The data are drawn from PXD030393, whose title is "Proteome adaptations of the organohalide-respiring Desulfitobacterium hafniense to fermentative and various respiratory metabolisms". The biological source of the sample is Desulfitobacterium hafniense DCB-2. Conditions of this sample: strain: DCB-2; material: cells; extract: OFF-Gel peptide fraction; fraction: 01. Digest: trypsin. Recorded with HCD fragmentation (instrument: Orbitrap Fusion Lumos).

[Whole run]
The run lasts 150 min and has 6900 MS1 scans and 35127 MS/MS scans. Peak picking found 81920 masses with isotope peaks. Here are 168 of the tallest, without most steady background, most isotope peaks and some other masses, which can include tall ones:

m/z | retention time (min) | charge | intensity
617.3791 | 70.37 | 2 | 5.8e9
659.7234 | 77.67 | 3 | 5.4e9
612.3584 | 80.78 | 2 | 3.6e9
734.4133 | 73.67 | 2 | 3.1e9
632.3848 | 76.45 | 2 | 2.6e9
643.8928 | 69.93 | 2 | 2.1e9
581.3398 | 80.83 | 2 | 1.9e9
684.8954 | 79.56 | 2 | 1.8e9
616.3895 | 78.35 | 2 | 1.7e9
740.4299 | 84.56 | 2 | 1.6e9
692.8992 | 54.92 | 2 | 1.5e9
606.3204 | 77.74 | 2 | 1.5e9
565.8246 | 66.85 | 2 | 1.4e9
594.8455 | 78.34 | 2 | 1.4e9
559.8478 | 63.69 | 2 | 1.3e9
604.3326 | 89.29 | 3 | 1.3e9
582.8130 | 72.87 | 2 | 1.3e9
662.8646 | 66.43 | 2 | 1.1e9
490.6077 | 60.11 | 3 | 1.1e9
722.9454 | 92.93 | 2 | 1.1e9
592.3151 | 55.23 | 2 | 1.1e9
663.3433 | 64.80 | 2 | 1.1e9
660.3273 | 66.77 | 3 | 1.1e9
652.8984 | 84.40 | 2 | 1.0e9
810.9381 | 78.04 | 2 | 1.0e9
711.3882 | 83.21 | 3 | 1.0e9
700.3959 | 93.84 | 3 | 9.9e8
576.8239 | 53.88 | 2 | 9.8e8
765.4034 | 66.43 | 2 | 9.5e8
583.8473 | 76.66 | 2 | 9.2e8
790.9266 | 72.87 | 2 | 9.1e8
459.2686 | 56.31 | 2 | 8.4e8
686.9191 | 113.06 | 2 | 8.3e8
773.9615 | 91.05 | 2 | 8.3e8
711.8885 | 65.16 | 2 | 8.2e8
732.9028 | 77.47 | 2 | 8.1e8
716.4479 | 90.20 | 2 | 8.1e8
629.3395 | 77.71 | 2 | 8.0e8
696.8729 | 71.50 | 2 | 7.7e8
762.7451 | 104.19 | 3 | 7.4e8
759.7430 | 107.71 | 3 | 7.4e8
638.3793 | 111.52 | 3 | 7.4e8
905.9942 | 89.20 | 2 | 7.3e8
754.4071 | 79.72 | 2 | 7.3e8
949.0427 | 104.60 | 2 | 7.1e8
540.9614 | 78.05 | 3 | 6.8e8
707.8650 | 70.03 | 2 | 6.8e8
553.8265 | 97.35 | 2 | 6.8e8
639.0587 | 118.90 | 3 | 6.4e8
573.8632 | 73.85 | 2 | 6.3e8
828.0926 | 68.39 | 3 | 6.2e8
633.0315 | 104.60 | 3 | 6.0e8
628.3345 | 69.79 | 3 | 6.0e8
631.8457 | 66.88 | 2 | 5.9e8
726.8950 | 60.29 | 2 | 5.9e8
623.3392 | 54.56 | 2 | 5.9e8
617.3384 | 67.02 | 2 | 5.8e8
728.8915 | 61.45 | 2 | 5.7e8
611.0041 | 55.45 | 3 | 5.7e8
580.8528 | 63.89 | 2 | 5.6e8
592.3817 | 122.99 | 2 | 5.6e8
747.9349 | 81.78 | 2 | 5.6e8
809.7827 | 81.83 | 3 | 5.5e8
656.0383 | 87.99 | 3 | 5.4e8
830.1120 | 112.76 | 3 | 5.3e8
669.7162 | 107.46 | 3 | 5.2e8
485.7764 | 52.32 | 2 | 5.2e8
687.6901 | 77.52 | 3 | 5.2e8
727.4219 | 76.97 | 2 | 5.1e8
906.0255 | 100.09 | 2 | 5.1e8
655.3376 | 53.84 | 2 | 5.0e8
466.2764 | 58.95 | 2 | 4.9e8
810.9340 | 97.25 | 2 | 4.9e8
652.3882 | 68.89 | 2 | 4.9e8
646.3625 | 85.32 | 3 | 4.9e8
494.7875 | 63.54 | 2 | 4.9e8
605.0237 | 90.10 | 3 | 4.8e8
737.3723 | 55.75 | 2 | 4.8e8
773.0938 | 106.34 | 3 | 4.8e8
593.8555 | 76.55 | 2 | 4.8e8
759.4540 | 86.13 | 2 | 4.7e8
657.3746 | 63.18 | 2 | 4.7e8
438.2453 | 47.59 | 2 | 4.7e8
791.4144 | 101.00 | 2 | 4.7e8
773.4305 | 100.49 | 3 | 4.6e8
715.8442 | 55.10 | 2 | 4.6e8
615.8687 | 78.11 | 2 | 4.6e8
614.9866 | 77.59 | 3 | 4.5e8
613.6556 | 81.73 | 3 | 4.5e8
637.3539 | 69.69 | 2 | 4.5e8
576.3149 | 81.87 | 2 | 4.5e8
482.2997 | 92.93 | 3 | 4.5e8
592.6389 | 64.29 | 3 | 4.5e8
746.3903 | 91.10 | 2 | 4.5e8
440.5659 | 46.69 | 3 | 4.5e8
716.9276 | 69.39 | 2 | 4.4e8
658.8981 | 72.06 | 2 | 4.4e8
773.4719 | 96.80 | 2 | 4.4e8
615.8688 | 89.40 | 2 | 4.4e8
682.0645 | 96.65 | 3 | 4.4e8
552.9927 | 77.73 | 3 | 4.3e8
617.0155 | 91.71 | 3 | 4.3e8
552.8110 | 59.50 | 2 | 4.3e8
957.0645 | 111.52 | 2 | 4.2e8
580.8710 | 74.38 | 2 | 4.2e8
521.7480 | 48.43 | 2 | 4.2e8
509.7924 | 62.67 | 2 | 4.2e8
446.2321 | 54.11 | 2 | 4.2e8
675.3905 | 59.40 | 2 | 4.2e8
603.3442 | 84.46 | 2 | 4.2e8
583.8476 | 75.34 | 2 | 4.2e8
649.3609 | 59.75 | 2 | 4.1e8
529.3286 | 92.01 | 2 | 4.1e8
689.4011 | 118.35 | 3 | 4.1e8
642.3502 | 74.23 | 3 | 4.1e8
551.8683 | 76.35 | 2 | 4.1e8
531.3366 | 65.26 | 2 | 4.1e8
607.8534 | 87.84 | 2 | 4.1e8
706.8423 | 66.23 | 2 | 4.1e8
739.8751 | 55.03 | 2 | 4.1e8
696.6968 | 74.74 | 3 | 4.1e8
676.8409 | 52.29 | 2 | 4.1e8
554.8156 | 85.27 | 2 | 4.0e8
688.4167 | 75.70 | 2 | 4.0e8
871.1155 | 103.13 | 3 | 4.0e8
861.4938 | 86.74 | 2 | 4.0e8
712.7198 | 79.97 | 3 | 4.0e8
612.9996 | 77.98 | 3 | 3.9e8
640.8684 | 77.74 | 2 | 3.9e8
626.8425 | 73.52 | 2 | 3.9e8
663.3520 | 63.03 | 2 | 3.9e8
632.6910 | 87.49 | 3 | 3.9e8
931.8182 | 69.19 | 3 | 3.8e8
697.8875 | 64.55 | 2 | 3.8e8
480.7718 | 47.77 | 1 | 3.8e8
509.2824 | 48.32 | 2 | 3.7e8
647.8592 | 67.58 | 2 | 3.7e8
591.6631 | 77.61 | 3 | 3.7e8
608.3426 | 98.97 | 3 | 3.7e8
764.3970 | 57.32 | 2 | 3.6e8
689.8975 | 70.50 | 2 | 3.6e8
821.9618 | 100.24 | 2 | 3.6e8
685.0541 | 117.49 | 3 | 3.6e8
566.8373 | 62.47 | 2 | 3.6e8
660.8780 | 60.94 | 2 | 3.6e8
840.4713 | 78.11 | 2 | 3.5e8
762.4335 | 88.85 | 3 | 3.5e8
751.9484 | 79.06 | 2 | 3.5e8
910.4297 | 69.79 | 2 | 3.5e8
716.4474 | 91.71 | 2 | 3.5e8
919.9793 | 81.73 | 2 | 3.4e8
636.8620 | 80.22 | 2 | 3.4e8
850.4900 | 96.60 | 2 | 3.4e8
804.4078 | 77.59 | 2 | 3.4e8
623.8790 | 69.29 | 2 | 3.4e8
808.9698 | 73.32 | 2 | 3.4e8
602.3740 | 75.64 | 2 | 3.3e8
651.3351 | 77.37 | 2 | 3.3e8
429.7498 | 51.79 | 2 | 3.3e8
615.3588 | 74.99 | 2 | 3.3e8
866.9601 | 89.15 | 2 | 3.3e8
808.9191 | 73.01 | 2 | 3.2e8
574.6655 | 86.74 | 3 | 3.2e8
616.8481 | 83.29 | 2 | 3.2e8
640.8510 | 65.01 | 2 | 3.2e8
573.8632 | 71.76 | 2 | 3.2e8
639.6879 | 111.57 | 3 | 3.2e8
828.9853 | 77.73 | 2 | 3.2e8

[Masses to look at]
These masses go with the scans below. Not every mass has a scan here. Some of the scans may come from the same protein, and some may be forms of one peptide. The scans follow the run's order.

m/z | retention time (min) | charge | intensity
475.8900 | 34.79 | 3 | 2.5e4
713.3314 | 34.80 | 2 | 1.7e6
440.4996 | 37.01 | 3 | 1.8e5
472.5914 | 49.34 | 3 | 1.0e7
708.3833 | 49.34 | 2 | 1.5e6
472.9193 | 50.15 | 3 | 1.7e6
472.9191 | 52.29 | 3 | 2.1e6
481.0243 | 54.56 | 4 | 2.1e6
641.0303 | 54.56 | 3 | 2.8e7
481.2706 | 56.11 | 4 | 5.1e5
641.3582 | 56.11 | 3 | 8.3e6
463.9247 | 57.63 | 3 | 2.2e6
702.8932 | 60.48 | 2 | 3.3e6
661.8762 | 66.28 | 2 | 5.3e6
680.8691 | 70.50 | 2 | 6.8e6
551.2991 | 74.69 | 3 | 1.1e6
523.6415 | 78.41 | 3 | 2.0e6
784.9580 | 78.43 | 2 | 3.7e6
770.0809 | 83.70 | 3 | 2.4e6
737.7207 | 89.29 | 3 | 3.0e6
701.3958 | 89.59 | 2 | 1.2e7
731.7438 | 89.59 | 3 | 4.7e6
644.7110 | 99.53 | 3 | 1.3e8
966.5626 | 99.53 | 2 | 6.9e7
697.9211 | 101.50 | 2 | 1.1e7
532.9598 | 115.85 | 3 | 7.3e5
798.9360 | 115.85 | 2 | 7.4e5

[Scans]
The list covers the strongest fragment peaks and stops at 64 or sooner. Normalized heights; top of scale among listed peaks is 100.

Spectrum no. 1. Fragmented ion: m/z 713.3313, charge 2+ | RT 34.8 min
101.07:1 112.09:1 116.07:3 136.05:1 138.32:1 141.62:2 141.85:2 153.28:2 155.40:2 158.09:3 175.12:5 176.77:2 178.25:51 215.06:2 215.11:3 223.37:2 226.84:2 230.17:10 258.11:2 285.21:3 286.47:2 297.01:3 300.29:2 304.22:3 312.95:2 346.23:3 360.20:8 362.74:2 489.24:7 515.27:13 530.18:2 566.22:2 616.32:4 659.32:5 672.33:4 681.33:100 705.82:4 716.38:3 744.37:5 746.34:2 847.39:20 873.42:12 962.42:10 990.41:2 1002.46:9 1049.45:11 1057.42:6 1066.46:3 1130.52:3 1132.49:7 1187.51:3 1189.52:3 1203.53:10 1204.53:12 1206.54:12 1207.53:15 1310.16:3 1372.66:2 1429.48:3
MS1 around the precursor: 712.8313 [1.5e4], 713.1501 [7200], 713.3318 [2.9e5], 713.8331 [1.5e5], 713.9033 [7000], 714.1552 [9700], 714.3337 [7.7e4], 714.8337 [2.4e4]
Best candidate: (tmt)-M(ox)SDTQEEQGR - 0.99
Explained peaks:
681.33  prec-CH4SO²⁺
847.39  y7
515.27  b3-CH4SO
873.42  b6-CH4SO
1049.45  y9
230.17  cleaved tag
962.42  y8
1002.46  b7-CH4SO
360.20  y3
489.24  y4
744.37  b5-CH4SO
175.12  y1
616.32  b4-CH4SO
1066.46  b7
1130.52  b8-CH4SO
158.09  y1-NH3
215.11  y2-NH3
746.34  y6
112.09  imm R-NH3
101.07  imm Q

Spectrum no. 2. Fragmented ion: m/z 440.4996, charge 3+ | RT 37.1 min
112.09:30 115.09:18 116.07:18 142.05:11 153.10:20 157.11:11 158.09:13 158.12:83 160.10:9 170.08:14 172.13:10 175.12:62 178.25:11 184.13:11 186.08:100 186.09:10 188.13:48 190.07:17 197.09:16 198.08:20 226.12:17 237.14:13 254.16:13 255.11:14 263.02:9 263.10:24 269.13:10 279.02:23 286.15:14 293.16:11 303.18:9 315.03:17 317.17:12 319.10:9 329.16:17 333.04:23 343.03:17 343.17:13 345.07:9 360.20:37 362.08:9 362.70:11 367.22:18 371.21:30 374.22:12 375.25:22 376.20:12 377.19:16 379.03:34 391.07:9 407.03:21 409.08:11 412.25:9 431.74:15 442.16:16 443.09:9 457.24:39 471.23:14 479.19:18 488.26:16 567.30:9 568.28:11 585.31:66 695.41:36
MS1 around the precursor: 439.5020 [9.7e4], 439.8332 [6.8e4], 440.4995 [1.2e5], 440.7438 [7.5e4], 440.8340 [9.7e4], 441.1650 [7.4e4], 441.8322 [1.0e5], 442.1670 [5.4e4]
Best candidate: not identified

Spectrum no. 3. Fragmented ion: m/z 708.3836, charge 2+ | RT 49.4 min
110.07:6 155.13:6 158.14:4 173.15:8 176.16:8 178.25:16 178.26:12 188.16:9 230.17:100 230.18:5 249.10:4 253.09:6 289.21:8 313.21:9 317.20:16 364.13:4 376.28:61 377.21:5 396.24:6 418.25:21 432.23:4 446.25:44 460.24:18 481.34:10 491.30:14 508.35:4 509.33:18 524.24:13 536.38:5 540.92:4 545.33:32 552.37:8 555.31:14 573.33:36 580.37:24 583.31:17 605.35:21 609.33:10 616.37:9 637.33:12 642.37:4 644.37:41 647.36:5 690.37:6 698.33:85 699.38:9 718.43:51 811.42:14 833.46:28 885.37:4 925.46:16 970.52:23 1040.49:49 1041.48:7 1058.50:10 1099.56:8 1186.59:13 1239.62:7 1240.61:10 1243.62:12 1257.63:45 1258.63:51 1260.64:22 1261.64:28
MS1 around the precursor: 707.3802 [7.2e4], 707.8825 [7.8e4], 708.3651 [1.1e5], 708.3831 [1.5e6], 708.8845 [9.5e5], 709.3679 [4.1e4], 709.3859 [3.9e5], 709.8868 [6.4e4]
Best candidate: (tmt)-SEHDLNDK(tmt) - 0.99
Explained peaks:
230.17  cleaved tag
698.33  b4
376.28  y1
718.43  y4
1040.49  b7
446.25  b2
833.46  y5
970.52  y6
418.25  a2
605.35  y3
583.31  b3
925.46  b6
317.20  b1
491.30  y2
555.31  a3
811.42  b5
699.38  prec-H2O²⁺
1099.56  y7
289.21  a1
253.09  int(HD)
110.07  imm H

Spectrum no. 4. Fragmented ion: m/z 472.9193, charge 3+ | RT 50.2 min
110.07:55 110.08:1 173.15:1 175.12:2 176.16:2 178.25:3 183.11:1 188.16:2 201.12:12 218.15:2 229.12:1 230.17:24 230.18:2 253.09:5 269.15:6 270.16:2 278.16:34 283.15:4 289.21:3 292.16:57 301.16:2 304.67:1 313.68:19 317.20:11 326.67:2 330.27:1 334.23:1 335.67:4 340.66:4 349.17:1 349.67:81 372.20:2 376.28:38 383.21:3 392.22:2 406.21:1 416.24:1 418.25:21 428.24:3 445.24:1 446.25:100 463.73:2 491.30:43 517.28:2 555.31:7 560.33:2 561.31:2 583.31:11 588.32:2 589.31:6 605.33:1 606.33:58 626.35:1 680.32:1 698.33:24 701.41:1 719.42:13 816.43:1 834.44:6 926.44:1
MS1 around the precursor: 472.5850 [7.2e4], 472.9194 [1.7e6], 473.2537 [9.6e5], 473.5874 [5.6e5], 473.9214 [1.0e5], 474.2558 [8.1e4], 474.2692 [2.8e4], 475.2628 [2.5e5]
Against scan 3, the neutral mass is about 0.98 Da heavier. The peaks in common include that scan's b1, b2, b3, b4, y1 and y2. Moved by the same mass: scan 3's b6 to 926.44, y3 to 606.33, y4 to 719.42, y5 to 834.44.
Best candidate: (tmt)-SEHDLN(deam)DK(tmt) - 0.99
Explained peaks:
446.25  b2
349.67  b4²⁺
606.33  y3
292.16  b3²⁺
110.07  imm H
491.30  y2
376.28  y1
698.33  b4
230.17  cleaved tag
418.25  a2
719.42  y4
201.12  int(DL-CO)
583.31  b3
317.20  b1
555.31  a3
589.31  y3-NH3
834.44  y5
253.09  int(HD)
283.15  b3-H2O²⁺
340.66  b4-H2O²⁺
428.24  b2-H2O
289.21  a1
463.73  b6²⁺
588.32  y3-H2O
406.21  b5²⁺
926.44  b6
229.12  int(DL)
680.32  b4-H2O
816.43  y5-H2O
701.41  y4-H2O

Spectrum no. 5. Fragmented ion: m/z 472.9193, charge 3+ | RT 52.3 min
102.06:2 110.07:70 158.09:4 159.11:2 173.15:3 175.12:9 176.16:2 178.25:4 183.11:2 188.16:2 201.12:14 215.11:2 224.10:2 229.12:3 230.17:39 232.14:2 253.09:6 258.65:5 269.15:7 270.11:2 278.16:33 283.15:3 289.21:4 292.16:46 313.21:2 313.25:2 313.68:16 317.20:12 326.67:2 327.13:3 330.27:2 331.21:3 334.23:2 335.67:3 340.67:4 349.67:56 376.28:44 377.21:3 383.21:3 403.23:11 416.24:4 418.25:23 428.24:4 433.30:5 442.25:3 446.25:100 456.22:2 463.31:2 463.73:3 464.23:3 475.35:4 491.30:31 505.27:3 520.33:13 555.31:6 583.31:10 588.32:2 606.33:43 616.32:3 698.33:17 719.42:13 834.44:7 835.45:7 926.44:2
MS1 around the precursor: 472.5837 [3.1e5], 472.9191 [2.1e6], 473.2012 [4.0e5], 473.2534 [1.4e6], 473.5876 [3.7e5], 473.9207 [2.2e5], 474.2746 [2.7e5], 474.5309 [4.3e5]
Same precursor as scan 4, but 2 min later. Shared peaks include scan 4's b4²⁺, b6, b6²⁺, y1, y2, y3, y4 and y5.
Best candidate: (tmt)-SEHDLN(deam)DK(tmt) - 0.99
Explained peaks:
446.25  b2
110.07  imm H
349.67  b4²⁺
292.16  b3²⁺
376.28  y1
606.33  y3
230.17  cleaved tag
491.30  y2
418.25  a2
698.33  b4
201.12  int(DL-CO)
719.42  y4
317.20  b1
583.31  b3
835.45  y5 M+1
834.44  y5
253.09  int(HD)
555.31  a3
289.21  a1
428.24  b2-H2O
340.67  b4-H2O²⁺
464.23  b6²⁺ M+1
229.12  int(DL)
463.73  b6²⁺
283.15  b3-H2O²⁺
588.32  y3-H2O
102.06  imm E
926.44  b6

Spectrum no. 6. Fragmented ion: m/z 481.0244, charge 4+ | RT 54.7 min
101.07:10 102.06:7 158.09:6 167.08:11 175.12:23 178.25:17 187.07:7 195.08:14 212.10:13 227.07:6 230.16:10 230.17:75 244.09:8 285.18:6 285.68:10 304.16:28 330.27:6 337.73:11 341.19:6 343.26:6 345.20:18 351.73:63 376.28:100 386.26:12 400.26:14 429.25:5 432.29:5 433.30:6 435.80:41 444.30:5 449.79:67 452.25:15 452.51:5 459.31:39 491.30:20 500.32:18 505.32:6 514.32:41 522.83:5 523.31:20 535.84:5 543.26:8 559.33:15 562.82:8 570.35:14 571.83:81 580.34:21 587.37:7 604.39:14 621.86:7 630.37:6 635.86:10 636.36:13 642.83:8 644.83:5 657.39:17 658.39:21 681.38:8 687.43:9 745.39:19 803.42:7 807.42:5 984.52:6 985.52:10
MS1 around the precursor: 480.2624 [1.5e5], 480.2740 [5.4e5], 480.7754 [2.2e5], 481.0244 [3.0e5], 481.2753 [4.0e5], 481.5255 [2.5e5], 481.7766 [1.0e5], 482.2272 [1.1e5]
Best candidate: (tmt)-DK(tmt)PVEDQQM(ox)K(tmt) - 0.99
Explained peaks:
376.28  y1
571.83  b6²⁺
230.17  cleaved tag
449.79  b4²⁺
351.73  b2²⁺
514.32  b5²⁺
459.31  y2-CH4SO
523.31  y2
345.20  b1
400.26  b3²⁺
636.36  b7²⁺ M+1
635.86  b7²⁺
101.07  imm Q
562.82  b6-H2O²⁺
102.06  imm E
587.37  y3-CH4SO

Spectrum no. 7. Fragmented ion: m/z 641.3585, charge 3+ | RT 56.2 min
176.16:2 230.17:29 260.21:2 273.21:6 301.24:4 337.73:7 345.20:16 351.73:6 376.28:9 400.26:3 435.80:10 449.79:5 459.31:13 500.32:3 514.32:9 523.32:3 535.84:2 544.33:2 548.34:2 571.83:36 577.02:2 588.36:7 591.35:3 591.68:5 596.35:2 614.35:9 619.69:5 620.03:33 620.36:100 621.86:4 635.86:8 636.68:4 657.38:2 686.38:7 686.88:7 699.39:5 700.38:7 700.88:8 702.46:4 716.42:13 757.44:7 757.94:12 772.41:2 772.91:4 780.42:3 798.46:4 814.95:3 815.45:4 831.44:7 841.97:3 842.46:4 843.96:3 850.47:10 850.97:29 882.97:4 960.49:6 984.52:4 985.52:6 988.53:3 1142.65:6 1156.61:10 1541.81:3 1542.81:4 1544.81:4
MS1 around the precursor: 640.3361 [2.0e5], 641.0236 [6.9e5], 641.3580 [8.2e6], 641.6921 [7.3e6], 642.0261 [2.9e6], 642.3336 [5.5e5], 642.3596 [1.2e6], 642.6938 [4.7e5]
Compared with scan 6, the neutral mass is about 0.99 Da heavier. The peaks in common include that scan's b2²⁺, b3²⁺, b4²⁺, b5²⁺, b6²⁺, b7²⁺, y1 and y2.
Best candidate: (tmt)-DK(tmt)PVEDQQ(deam)M(ox)K(tmt) - 0.90 / (tmt)-DK(tmt)PVEDQ(deam)QM(ox)K(tmt) - 0.10
Positional isomers that this scan does not fully resolve.
Explained peaks for the first candidate:
571.83  b6²⁺
620.03  prec-CH4SO³⁺
230.17  cleaved tag
345.20  b1
459.31  y2-CH4SO
716.42  y4-CH4SO
1156.61  y8-CH4SO
376.28  y1
514.32  b5²⁺
635.86  b7²⁺
700.88  b8²⁺ M+1
700.38  b8²⁺
831.44  y5-CH4SO
588.36  y3-CH4SO
351.73  b2²⁺
960.49  y6-CH4SO
1142.65  b6
449.79  b4²⁺
702.46  b2
400.26  b3²⁺
523.32  y2
780.42  y4

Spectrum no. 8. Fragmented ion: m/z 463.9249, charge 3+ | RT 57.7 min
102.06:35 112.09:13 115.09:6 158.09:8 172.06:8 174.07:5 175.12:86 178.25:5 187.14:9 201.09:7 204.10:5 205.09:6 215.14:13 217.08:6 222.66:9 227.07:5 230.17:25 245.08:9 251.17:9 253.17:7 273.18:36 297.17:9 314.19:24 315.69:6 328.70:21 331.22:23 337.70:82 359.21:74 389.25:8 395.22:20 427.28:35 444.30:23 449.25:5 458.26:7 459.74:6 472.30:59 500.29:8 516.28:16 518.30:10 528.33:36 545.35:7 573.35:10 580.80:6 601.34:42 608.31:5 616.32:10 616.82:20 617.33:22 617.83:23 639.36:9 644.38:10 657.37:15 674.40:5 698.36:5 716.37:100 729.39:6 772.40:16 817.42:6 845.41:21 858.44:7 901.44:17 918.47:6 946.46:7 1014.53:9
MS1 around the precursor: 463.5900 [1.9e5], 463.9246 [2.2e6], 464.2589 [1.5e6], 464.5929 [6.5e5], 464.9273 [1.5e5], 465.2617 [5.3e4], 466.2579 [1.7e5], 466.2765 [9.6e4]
Best candidate: (tmt)-EIEDETLRR - 0.99
Explained peaks:
716.37  b4
175.12  y1
337.70  y5²⁺
359.21  b1
472.30  b2
601.34  b3
528.33  y4-NH3
273.18  y4²⁺
102.06  imm E
427.28  y3-NH3
230.17  cleaved tag
314.19  y2-NH3
444.30  y3
331.22  y2
845.41  b5
328.70  y5-H2O²⁺
395.22  y6²⁺
901.44  y7-NH3
772.40  y6-NH3
516.28  y8²⁺
657.37  y5-NH3
112.09  imm R-NH3
215.14  int(TL)
573.35  a3
245.08  int(ED)
222.66  y3²⁺
187.14  int(TL-CO)
1014.53  y8-NH3
500.29  int(ETLR)
158.09  y1-NH3
545.35  y4
946.46  b6
817.42  a5
217.08  int(ED-CO)
918.47  y7
459.74  y7²⁺
698.36  b4-H2O
674.40  y5
227.07  int(ED-H2O)

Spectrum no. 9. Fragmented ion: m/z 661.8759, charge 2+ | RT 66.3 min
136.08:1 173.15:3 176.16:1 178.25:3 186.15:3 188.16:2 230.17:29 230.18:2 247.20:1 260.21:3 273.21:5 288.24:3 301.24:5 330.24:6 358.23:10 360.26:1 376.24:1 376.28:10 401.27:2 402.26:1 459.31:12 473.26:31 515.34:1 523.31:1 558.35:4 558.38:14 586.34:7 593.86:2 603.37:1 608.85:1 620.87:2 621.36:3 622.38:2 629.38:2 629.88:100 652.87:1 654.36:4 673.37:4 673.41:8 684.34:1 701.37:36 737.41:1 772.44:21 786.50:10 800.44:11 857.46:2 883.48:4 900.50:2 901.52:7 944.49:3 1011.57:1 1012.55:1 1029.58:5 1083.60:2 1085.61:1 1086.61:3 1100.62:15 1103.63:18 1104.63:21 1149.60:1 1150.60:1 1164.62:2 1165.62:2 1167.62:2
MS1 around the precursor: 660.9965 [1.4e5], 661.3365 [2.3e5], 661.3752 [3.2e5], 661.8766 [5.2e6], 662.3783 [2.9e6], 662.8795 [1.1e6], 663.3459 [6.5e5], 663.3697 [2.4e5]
Best candidate: (tmt)-QDIDVM(ox)K(tmt) - 0.99
Explained peaks:
629.88  prec-CH4SO²⁺
701.37  b4
473.26  b2
230.17  cleaved tag
772.44  a5
558.38  y3-CH4SO
459.31  y2-CH4SO
800.44  b5
376.28  y1
786.50  y5-CH4SO
358.23  b1
673.41  y4-CH4SO
586.34  b3
901.52  y6-CH4SO
330.24  a1
558.35  a3
883.48  b6-CH4SO
673.37  a4
622.38  y3
652.87  prec-H2O²⁺
737.41  y4
684.34  b4-NH3
523.31  y2

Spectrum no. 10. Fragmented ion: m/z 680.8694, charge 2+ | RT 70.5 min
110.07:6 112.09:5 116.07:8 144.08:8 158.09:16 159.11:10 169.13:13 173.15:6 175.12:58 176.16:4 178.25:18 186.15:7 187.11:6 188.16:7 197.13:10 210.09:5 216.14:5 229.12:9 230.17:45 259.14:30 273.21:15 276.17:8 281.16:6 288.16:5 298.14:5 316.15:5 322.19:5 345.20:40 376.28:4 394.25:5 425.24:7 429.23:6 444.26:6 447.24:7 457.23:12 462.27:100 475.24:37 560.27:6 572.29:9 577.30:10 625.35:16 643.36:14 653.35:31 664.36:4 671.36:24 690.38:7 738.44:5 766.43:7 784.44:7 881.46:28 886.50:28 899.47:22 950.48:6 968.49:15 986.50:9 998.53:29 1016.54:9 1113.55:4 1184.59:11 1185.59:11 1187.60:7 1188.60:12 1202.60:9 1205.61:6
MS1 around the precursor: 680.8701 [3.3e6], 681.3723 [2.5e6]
Best candidate: unidentified

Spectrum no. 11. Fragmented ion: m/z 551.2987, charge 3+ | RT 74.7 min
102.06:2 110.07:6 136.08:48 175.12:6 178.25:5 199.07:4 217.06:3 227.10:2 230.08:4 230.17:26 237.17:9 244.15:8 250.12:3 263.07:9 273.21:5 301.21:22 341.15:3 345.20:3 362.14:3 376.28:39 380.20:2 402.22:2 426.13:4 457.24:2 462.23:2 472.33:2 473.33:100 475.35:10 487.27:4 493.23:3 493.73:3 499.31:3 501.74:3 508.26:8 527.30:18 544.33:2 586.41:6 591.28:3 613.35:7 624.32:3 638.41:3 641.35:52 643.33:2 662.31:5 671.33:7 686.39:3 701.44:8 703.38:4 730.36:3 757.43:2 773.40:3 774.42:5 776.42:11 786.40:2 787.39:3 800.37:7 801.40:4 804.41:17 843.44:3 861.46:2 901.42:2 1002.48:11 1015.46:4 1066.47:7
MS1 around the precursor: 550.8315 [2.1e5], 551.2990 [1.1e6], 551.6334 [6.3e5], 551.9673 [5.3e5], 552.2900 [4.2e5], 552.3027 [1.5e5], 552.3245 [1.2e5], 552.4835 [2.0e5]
Best candidate: (tmt)-APENYM(ox)DLPK(tmt) - 0.99
Explained peaks:
473.33  y2
641.35  b4
136.08  imm Y
376.28  y1
230.17  cleaved tag
301.21  b1
527.30  b3
804.41  b5
776.42  a5
1002.48  b7-CH4SO
263.07  int(M(ox)D)
237.17  y2²⁺
701.44  y4
613.35  a4
1066.47  b7
586.41  y3
273.21  a1
426.13  int(YM(ox)D)
499.31  a3
787.39  b5-NH3
341.15  int(PEN)
624.32  b4-NH3
227.10  int(PE)
102.06  imm E
786.40  b5-H2O
Apparently also in the isolation window: (tmt)-DYYETNYVK(tmt) (3+, m/z 551.63): y2 475.35, b2 508.26, y3 638.41, b3 671.33, b4 800.37, b5 901.42, b6 1015.46

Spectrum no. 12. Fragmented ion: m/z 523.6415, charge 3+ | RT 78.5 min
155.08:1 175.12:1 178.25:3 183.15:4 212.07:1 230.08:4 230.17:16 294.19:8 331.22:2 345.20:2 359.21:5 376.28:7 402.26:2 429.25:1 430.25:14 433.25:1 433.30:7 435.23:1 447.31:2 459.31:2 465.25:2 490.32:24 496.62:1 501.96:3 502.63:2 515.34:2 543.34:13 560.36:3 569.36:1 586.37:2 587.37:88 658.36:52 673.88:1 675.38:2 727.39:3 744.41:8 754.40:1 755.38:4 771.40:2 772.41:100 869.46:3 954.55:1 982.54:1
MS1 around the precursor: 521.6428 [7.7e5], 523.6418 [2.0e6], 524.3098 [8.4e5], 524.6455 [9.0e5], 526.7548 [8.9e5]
Best candidate: (tmt)-EALDNPLPGGK(tmt) - 0.99
Explained peaks:
772.41  b5
587.37  y4
658.36  b4
490.32  y3
230.17  cleaved tag
430.25  b2
543.34  b3
294.19  y4²⁺
744.41  a5
433.30  y2
376.28  y1
359.21  b1
230.08  int(DN)
755.38  b5-NH3
869.46  b6
402.26  a2
515.34  a3
331.22  a1
155.08  int(PG)
954.55  a7
982.54  b7
754.40  b5-H2O
569.36  y4-H2O

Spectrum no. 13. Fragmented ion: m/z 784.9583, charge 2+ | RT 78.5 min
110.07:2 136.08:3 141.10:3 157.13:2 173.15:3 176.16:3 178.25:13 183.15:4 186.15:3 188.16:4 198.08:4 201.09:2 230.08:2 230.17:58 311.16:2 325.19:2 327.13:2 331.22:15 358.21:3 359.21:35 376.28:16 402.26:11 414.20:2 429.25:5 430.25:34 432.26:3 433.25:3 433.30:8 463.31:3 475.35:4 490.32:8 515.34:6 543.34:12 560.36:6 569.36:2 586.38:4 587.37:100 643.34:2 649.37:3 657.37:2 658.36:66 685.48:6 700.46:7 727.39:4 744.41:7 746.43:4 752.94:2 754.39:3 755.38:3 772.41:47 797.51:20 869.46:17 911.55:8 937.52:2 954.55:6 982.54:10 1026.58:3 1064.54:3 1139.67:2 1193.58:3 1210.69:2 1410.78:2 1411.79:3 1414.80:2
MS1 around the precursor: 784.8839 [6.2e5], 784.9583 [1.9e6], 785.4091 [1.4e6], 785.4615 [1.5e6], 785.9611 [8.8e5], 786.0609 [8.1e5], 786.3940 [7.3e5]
Same neutral mass as scan 12, in a different charge state and at about the same time. Shared peaks include that scan's b4, b5, b6, b7, y1, y2, y3 and y4.
Best candidate: (tmt)-EALDNPLPGGK(tmt) - 0.99
Explained peaks:
587.37  y4
658.36  b4
230.17  cleaved tag
772.41  b5
359.21  b1
430.25  b2
797.51  y6
869.46  b6
376.28  y1
331.22  a1
543.34  b3
402.26  a2
982.54  b7
433.30  y2
490.32  y3
911.55  y7
700.46  y5
744.41  a5
515.34  a3
954.55  a7
755.38  b5-NH3
1026.58  y8
754.39  b5-H2O
325.19  int(NPL)
327.13  int(DNP)
414.20  int(ALDN)
1139.67  y9
230.08  int(DN)
569.36  y4-H2O
1210.69  y10

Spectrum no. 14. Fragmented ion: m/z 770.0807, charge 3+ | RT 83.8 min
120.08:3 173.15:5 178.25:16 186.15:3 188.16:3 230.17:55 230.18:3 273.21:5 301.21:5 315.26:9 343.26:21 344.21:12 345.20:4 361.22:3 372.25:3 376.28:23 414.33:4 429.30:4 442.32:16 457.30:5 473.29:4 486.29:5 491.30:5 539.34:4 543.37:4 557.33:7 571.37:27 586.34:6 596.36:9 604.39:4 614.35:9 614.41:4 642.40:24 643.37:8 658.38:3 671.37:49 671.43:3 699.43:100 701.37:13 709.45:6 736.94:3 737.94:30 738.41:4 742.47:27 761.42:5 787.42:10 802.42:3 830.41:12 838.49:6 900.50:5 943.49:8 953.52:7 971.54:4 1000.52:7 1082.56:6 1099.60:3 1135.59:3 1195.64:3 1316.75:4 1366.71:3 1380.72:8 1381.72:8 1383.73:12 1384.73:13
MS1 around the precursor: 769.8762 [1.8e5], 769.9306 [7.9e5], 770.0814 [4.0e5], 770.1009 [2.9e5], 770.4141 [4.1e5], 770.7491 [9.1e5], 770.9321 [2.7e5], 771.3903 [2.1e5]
Best candidate: (tmt)-QAQTELAQFNSEQIDK(tmt) - 0.90
Explained peaks:
230.17  cleaved tag
376.28  y1
787.42  b5
557.33  b3
761.42  y11²⁺
900.50  b6
491.30  y2
473.29  y2-H2O
971.54  b7
604.39  y3
120.08  imm F
658.38  b4
1099.60  b8

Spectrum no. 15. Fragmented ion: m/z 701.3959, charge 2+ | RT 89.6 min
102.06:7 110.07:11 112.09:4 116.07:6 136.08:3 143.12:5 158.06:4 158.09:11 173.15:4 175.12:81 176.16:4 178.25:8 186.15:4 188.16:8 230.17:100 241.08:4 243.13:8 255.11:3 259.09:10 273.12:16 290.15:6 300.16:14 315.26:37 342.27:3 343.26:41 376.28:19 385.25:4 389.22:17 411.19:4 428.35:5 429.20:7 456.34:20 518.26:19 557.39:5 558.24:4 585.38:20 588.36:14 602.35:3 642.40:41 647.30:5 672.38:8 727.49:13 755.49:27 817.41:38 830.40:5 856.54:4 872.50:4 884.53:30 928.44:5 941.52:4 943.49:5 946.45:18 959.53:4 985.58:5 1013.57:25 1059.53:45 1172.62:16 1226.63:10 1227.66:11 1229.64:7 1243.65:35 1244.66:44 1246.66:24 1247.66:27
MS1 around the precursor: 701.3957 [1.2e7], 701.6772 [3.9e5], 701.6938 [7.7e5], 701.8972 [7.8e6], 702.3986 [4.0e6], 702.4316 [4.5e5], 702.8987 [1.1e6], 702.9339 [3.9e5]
Best candidate: (tmt)-IIEGIEEVDR - 0.99
Explained peaks:
230.17  cleaved tag
175.12  y1
1059.53  y9
343.26  b1
642.40  b4
817.41  y7
315.26  a1
884.53  b6
755.49  b5
1013.57  b7
456.34  b2
585.38  b3
518.26  y4
946.45  y8
389.22  y3
273.12  y2-NH3
300.16  int(IEG)
727.49  a5
158.09  y1-NH3
1227.66  b9
259.09  int(EE)
243.13  int(IE)
429.20  int(EGIE)
102.06  imm E
290.15  y2
985.58  a7
928.44  y8-H2O
428.35  a2
557.39  a3
647.30  y5
856.54  a6
241.08  int(EE-H2O)
112.09  imm R-NH3

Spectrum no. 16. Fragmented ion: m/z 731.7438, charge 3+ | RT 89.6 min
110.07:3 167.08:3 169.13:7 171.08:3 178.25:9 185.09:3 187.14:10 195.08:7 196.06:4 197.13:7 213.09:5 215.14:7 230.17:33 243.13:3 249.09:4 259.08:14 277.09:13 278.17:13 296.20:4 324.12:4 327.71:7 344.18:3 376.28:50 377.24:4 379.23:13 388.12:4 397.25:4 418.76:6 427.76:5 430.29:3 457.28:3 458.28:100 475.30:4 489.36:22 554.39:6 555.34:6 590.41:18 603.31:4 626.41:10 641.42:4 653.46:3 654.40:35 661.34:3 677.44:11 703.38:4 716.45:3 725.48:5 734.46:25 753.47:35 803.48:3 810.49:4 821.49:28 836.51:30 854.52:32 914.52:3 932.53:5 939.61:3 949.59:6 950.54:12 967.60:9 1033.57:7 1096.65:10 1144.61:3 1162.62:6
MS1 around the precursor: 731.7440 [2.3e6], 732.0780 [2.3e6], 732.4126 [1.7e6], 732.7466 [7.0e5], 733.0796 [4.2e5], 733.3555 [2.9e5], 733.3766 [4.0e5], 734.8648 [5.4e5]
Best candidate: (tmt)-K(succ)PVVTIEM(ox)ESGSTIK(tmt) - 0.90
Explained peaks:
458.28  b1
376.28  y1
654.40  b3
753.47  b4
230.17  cleaved tag
854.52  b5
836.51  b5-H2O
821.49  y6
734.46  y5
489.36  y2
590.41  y3
259.08  int(EM(ox)-H2O)
277.09  int(EM(ox))
278.17  b2²⁺
950.54  y7
677.44  y4
1096.65  b7
626.41  a3
187.14  int(TI-CO)
967.60  b6
169.13  int(PV-CO)
327.71  b3²⁺
197.13  int(PV)
1033.57  y8-CH4SO
215.14  int(TI)
1162.62  y9-CH4SO
555.34  b2
418.76  b5-H2O²⁺
949.59  b6-H2O
427.76  b5²⁺
725.48  a4
932.53  y7-H2O
296.20  int(PVV)
397.25  int(PVVT)
475.30  b6-H2O²⁺
377.24  b4²⁺
249.09  int(EM(ox)-CO)
803.48  y6-H2O
344.18  int(TIE)
243.13  int(IE)
430.29  a1
716.45  y5-H2O
939.61  a6

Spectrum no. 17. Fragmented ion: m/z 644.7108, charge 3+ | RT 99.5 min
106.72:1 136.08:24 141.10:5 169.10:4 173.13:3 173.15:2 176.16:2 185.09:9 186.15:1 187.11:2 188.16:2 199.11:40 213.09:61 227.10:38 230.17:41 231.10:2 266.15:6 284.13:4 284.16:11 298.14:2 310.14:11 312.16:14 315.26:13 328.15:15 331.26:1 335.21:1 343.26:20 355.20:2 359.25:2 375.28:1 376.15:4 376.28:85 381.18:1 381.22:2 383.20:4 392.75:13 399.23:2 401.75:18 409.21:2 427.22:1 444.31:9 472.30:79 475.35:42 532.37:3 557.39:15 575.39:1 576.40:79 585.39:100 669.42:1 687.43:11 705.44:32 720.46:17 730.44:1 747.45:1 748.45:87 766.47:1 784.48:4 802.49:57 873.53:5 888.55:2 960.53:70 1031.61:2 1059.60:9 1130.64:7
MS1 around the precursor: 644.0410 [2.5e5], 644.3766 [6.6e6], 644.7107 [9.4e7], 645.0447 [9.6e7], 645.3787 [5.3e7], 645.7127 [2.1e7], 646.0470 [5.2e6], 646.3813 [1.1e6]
Best candidate: (tmt)-IELYPDVAPETVK(tmt) - 0.99
Explained peaks:
585.39  b3
748.45  b4
376.28  y1
472.30  b2
576.40  y3
960.53  b6
213.09  int(PD)
802.49  y5
475.35  y2
230.17  cleaved tag
199.11  int(PE-CO)
227.10  int(PE)
705.44  y4
136.08  imm Y
343.26  b1
401.75  y5²⁺
720.46  a4
328.15  int(PET)
557.39  a3
312.16  int(PDV)
315.26  a1
392.75  y5-H2O²⁺
310.14  int(PET-H2O)
687.43  y4-H2O
444.31  a2
1059.60  b7
185.09  int(PD-CO)
1130.64  b8
873.53  y6
141.10  int(AP-CO)
784.48  y5-H2O
376.15  int(YPD)
169.10  int(AP)
383.20  int(PDVA)
1031.61  a7
298.14  int(APE)
359.25  y1-NH3
231.10  int(ET)
427.22  int(PETV)
730.44  b4-H2O

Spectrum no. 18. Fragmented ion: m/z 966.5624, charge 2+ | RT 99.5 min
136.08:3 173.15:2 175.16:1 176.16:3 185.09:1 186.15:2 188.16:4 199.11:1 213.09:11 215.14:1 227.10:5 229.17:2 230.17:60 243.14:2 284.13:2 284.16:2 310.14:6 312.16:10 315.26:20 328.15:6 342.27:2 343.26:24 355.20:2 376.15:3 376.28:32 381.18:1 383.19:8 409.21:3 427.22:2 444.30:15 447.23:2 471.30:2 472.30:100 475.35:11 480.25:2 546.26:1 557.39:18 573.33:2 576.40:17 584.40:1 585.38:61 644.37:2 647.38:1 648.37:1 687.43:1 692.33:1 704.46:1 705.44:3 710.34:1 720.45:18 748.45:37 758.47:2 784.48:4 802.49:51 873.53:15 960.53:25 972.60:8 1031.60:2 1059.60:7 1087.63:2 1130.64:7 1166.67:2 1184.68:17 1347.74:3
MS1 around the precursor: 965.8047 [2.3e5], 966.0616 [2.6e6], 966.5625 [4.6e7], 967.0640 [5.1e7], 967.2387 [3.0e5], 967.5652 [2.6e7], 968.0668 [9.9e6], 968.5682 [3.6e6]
The same neutral mass as scan 17, at another charge and at about the same time. Recurring here: that scan's b7, b8, y1, y2, y3, y4, y5 and y6.
Best candidate: (tmt)-IELYPDVAPETVK(tmt) - 0.99
Explained peaks:
472.30  b2
585.38  b3
230.17  cleaved tag
802.49  y5
748.45  b4
376.28  y1
960.53  b6
343.26  b1
315.26  a1
557.39  a3
720.45  a4
576.40  y3
1184.68  y9
873.53  y6
444.30  a2
475.35  y2
213.09  int(PD)
312.16  int(PDV)
972.60  y7
383.19  int(PDVA)
1059.60  b7
1130.64  b8
328.15  int(PET)
310.14  int(PET-H2O)
227.10  int(PE)
784.48  y5-H2O
705.44  y4
1347.74  y10
376.15  int(YPD)
136.08  imm Y
243.14  int(EL)
1087.63  y8
480.25  int(PDVAP)
1031.60  a7
427.22  int(PETV)
1166.67  y9-H2O
199.11  int(PE-CO)
687.43  y4-H2O
185.09  int(PD-CO)
215.14  int(EL-CO)

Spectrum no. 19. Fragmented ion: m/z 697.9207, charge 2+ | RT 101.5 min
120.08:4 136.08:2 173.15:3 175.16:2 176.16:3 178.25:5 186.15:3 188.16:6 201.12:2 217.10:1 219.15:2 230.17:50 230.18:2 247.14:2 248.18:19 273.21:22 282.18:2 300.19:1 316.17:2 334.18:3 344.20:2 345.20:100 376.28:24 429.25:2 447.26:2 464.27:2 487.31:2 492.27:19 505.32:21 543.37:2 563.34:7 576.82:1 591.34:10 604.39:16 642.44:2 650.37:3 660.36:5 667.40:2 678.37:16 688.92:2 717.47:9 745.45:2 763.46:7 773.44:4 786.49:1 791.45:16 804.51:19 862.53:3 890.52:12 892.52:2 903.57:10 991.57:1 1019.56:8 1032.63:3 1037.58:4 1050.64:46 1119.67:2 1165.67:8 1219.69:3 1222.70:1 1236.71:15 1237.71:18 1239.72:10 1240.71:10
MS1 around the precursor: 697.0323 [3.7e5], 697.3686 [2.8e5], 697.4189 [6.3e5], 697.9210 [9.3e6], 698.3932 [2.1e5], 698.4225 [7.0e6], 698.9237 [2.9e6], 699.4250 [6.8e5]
Best candidate: (tmt)-N(deam)FVSLVEK(tmt) - 0.99
Explained peaks:
345.20  b1
230.17  cleaved tag
1050.64  y7
376.28  y1
505.32  y2
492.27  b2
804.51  y5
791.45  b5
678.37  b4
604.39  y3
890.52  b6
903.57  y6
591.34  b3
717.47  y4
1019.56  b7
763.46  a5
563.34  a3
660.36  b4-H2O
773.44  b5-H2O
120.08  imm F
334.18  int(FVS)
650.37  a4
1032.63  y7-H2O
862.53  a6
688.92  prec-H2O²⁺
201.12  int(SL)
487.31  y2-H2O
316.17  int(FVS-H2O)
219.15  int(FV-CO)
464.27  a2
247.14  int(FV)
447.26  int(FVSL)
282.18  int(VSL-H2O)
786.49  y5-H2O
300.19  int(VSL)
991.57  a7

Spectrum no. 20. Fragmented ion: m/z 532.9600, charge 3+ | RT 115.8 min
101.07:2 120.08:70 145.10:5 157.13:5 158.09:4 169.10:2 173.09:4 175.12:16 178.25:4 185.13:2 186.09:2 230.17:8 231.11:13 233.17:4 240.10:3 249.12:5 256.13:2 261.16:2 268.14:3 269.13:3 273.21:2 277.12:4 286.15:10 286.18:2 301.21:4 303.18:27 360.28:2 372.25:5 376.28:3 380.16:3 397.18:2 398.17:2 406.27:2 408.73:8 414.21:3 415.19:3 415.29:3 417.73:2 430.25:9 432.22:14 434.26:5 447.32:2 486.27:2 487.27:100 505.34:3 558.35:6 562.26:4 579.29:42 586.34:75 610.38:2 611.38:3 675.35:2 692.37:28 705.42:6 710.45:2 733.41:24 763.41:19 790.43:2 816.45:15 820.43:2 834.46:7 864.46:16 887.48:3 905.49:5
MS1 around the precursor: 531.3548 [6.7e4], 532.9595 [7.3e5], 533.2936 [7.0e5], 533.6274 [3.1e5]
Best candidate: (tmt)-AADVFTALFEQR - 0.99
Explained peaks:
487.27  b3
586.34  b4
120.08  imm F
579.29  y4
692.37  y5
303.18  y2
733.41  b5
763.41  y6
864.46  y7
175.12  y1
816.45  b6-H2O
432.22  y3
231.11  int(FT-H2O)
286.15  y2-NH3
230.17  cleaved tag
834.46  b6
705.42  a5
558.35  a4
372.25  b2
905.49  b7
249.12  int(FT)
157.13  int(AL-CO)
145.10  int(TA-CO)
158.09  y1-NH3
301.21  b1
277.12  int(FE)
173.09  int(TA)
233.17  int(LF-CO)
562.26  y4-NH3
887.48  b7-H2O
414.21  y3-H2O
415.19  y3-NH3
286.18  int(TAL)
185.13  int(AL)
261.16  int(LF)
675.35  y5-NH3
273.21  a1
101.07  imm Q

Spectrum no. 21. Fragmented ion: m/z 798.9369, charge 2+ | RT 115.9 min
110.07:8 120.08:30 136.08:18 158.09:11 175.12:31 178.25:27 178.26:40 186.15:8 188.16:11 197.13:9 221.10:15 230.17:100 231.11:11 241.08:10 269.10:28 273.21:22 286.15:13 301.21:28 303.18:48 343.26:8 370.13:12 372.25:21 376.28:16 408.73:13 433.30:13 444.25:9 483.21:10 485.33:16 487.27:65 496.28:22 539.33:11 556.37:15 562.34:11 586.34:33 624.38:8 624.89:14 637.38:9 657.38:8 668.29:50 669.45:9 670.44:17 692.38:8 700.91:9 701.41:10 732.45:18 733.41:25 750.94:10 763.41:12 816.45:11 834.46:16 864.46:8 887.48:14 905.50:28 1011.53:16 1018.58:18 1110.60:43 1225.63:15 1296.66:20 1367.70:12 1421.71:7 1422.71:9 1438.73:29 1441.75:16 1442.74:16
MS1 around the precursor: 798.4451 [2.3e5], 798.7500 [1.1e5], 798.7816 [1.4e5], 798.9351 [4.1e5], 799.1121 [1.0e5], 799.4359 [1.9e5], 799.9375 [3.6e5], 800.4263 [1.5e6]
The same neutral mass as scan 20, in a different charge state and at about the same time. The peaks in common include that scan's b5, b6, b7, y1, y2, y5, y6 and y7.
Best candidate: (tmt)-AADVFTALFEQR - 0.99
Explained peaks:
230.17  cleaved tag
487.27  b3
303.18  y2
1110.60  y9
586.34  b4
175.12  y1
120.08  imm F
905.50  b7
301.21  b1
733.41  b5
273.21  a1
372.25  b2
1296.66  y11
1018.58  b8
834.46  b6
1011.53  y8
1225.63  y10
887.48  b7-H2O
286.15  y2-NH3
763.41  y6
158.09  y1-NH3
816.45  b6-H2O
864.46  y7
692.38  y5

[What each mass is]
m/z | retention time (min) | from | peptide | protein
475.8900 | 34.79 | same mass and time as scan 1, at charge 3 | (tmt)-M(ox)SDTQEEQGR | Uncharacterized protein (B8FVP7)
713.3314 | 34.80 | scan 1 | (tmt)-M(ox)SDTQEEQGR | Uncharacterized protein (B8FVP7)
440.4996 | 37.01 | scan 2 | unassigned | -
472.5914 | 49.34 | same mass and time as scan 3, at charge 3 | (tmt)-SEHDLNDK(tmt) | Peptidyl-prolyl cis-trans isomerase (B8FYU7)
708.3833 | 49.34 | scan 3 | (tmt)-SEHDLNDK(tmt) | Peptidyl-prolyl cis-trans isomerase (B8FYU7)
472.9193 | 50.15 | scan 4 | (tmt)-SEHDLN(deam)DK(tmt) | Peptidyl-prolyl cis-trans isomerase (B8FYU7)
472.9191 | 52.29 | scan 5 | (tmt)-SEHDLN(deam)DK(tmt) | Peptidyl-prolyl cis-trans isomerase (B8FYU7)
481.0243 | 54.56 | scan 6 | (tmt)-DK(tmt)PVEDQQM(ox)K(tmt) | Peptidyl-prolyl cis-trans isomerase (B8FYU7)
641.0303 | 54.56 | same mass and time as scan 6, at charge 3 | (tmt)-DK(tmt)PVEDQQM(ox)K(tmt) | Peptidyl-prolyl cis-trans isomerase (B8FYU7)
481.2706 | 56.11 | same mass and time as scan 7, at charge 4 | (tmt)-DK(tmt)PVEDQQ(deam)M(ox)K(tmt) (site uncertain) | Peptidyl-prolyl cis-trans isomerase (B8FYU7)
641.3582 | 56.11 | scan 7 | (tmt)-DK(tmt)PVEDQQ(deam)M(ox)K(tmt) (site uncertain) | Peptidyl-prolyl cis-trans isomerase (B8FYU7)
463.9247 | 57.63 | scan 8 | (tmt)-EIEDETLRR | DNA topoisomerase (B8G1K2)
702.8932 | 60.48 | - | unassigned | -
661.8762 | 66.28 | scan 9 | (tmt)-QDIDVM(ox)K(tmt) | Uncharacterized protein (B8FVP7)
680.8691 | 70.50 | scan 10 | unassigned | -
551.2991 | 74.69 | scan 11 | (tmt)-APENYM(ox)DLPK(tmt) | DNA topoisomerase (B8G1K2)
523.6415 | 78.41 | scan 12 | (tmt)-EALDNPLPGGK(tmt) | DNA topoisomerase (B8G1K2)
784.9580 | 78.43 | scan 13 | (tmt)-EALDNPLPGGK(tmt) | DNA topoisomerase (B8G1K2)
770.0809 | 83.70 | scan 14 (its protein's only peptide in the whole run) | (tmt)-QAQTELAQFNSEQIDK(tmt) | Acetaldehyde dehydrogenase (Acetylating) (B8G0F0) (rests on one peptide)
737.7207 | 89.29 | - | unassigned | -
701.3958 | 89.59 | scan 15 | (tmt)-IIEGIEEVDR | Peptidyl-prolyl cis-trans isomerase (B8FYU7)
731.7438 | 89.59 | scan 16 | (tmt)-K(succ)PVVTIEM(ox)ESGSTIK(tmt) | Peptidyl-prolyl cis-trans isomerase (B8FYU7)
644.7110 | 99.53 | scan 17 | (tmt)-IELYPDVAPETVK(tmt) | Peptidyl-prolyl cis-trans isomerase (B8FYU7)
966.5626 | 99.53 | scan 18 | (tmt)-IELYPDVAPETVK(tmt) | Peptidyl-prolyl cis-trans isomerase (B8FYU7)
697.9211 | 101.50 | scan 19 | (tmt)-N(deam)FVSLVEK(tmt) | Peptidyl-prolyl cis-trans isomerase (B8FYU7)
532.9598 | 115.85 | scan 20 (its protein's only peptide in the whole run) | (tmt)-AADVFTALFEQR | MscS Mechanosensitive ion channel (B8FYB8) (rests on one peptide)
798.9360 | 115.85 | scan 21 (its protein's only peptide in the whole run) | (tmt)-AADVFTALFEQR | MscS Mechanosensitive ion channel (B8FYB8) (rests on one peptide)

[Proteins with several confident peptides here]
- Scans 1 and 9: 2 peptides of Uncharacterized protein (Dhaf_4444, B8FVP7). These scans cover residues 68-74 and 87-96 of its 119 residues.
- Scans 3, 4, 5, 6, 7, 15, 16, 17, 18 and 19: 6 peptides of Peptidyl-prolyl cis-trans isomerase (Dhaf_2997, B8FYU7). These scans cover residues 2-45, 134-143 and 153-162 of its 169 residues.
- Scans 8, 11, 12 and 13: 3 peptides of DNA topoisomerase (Dhaf_3236, B8G1K2). These scans cover residues 50-59, 372-382 and 515-523 of its 777 residues.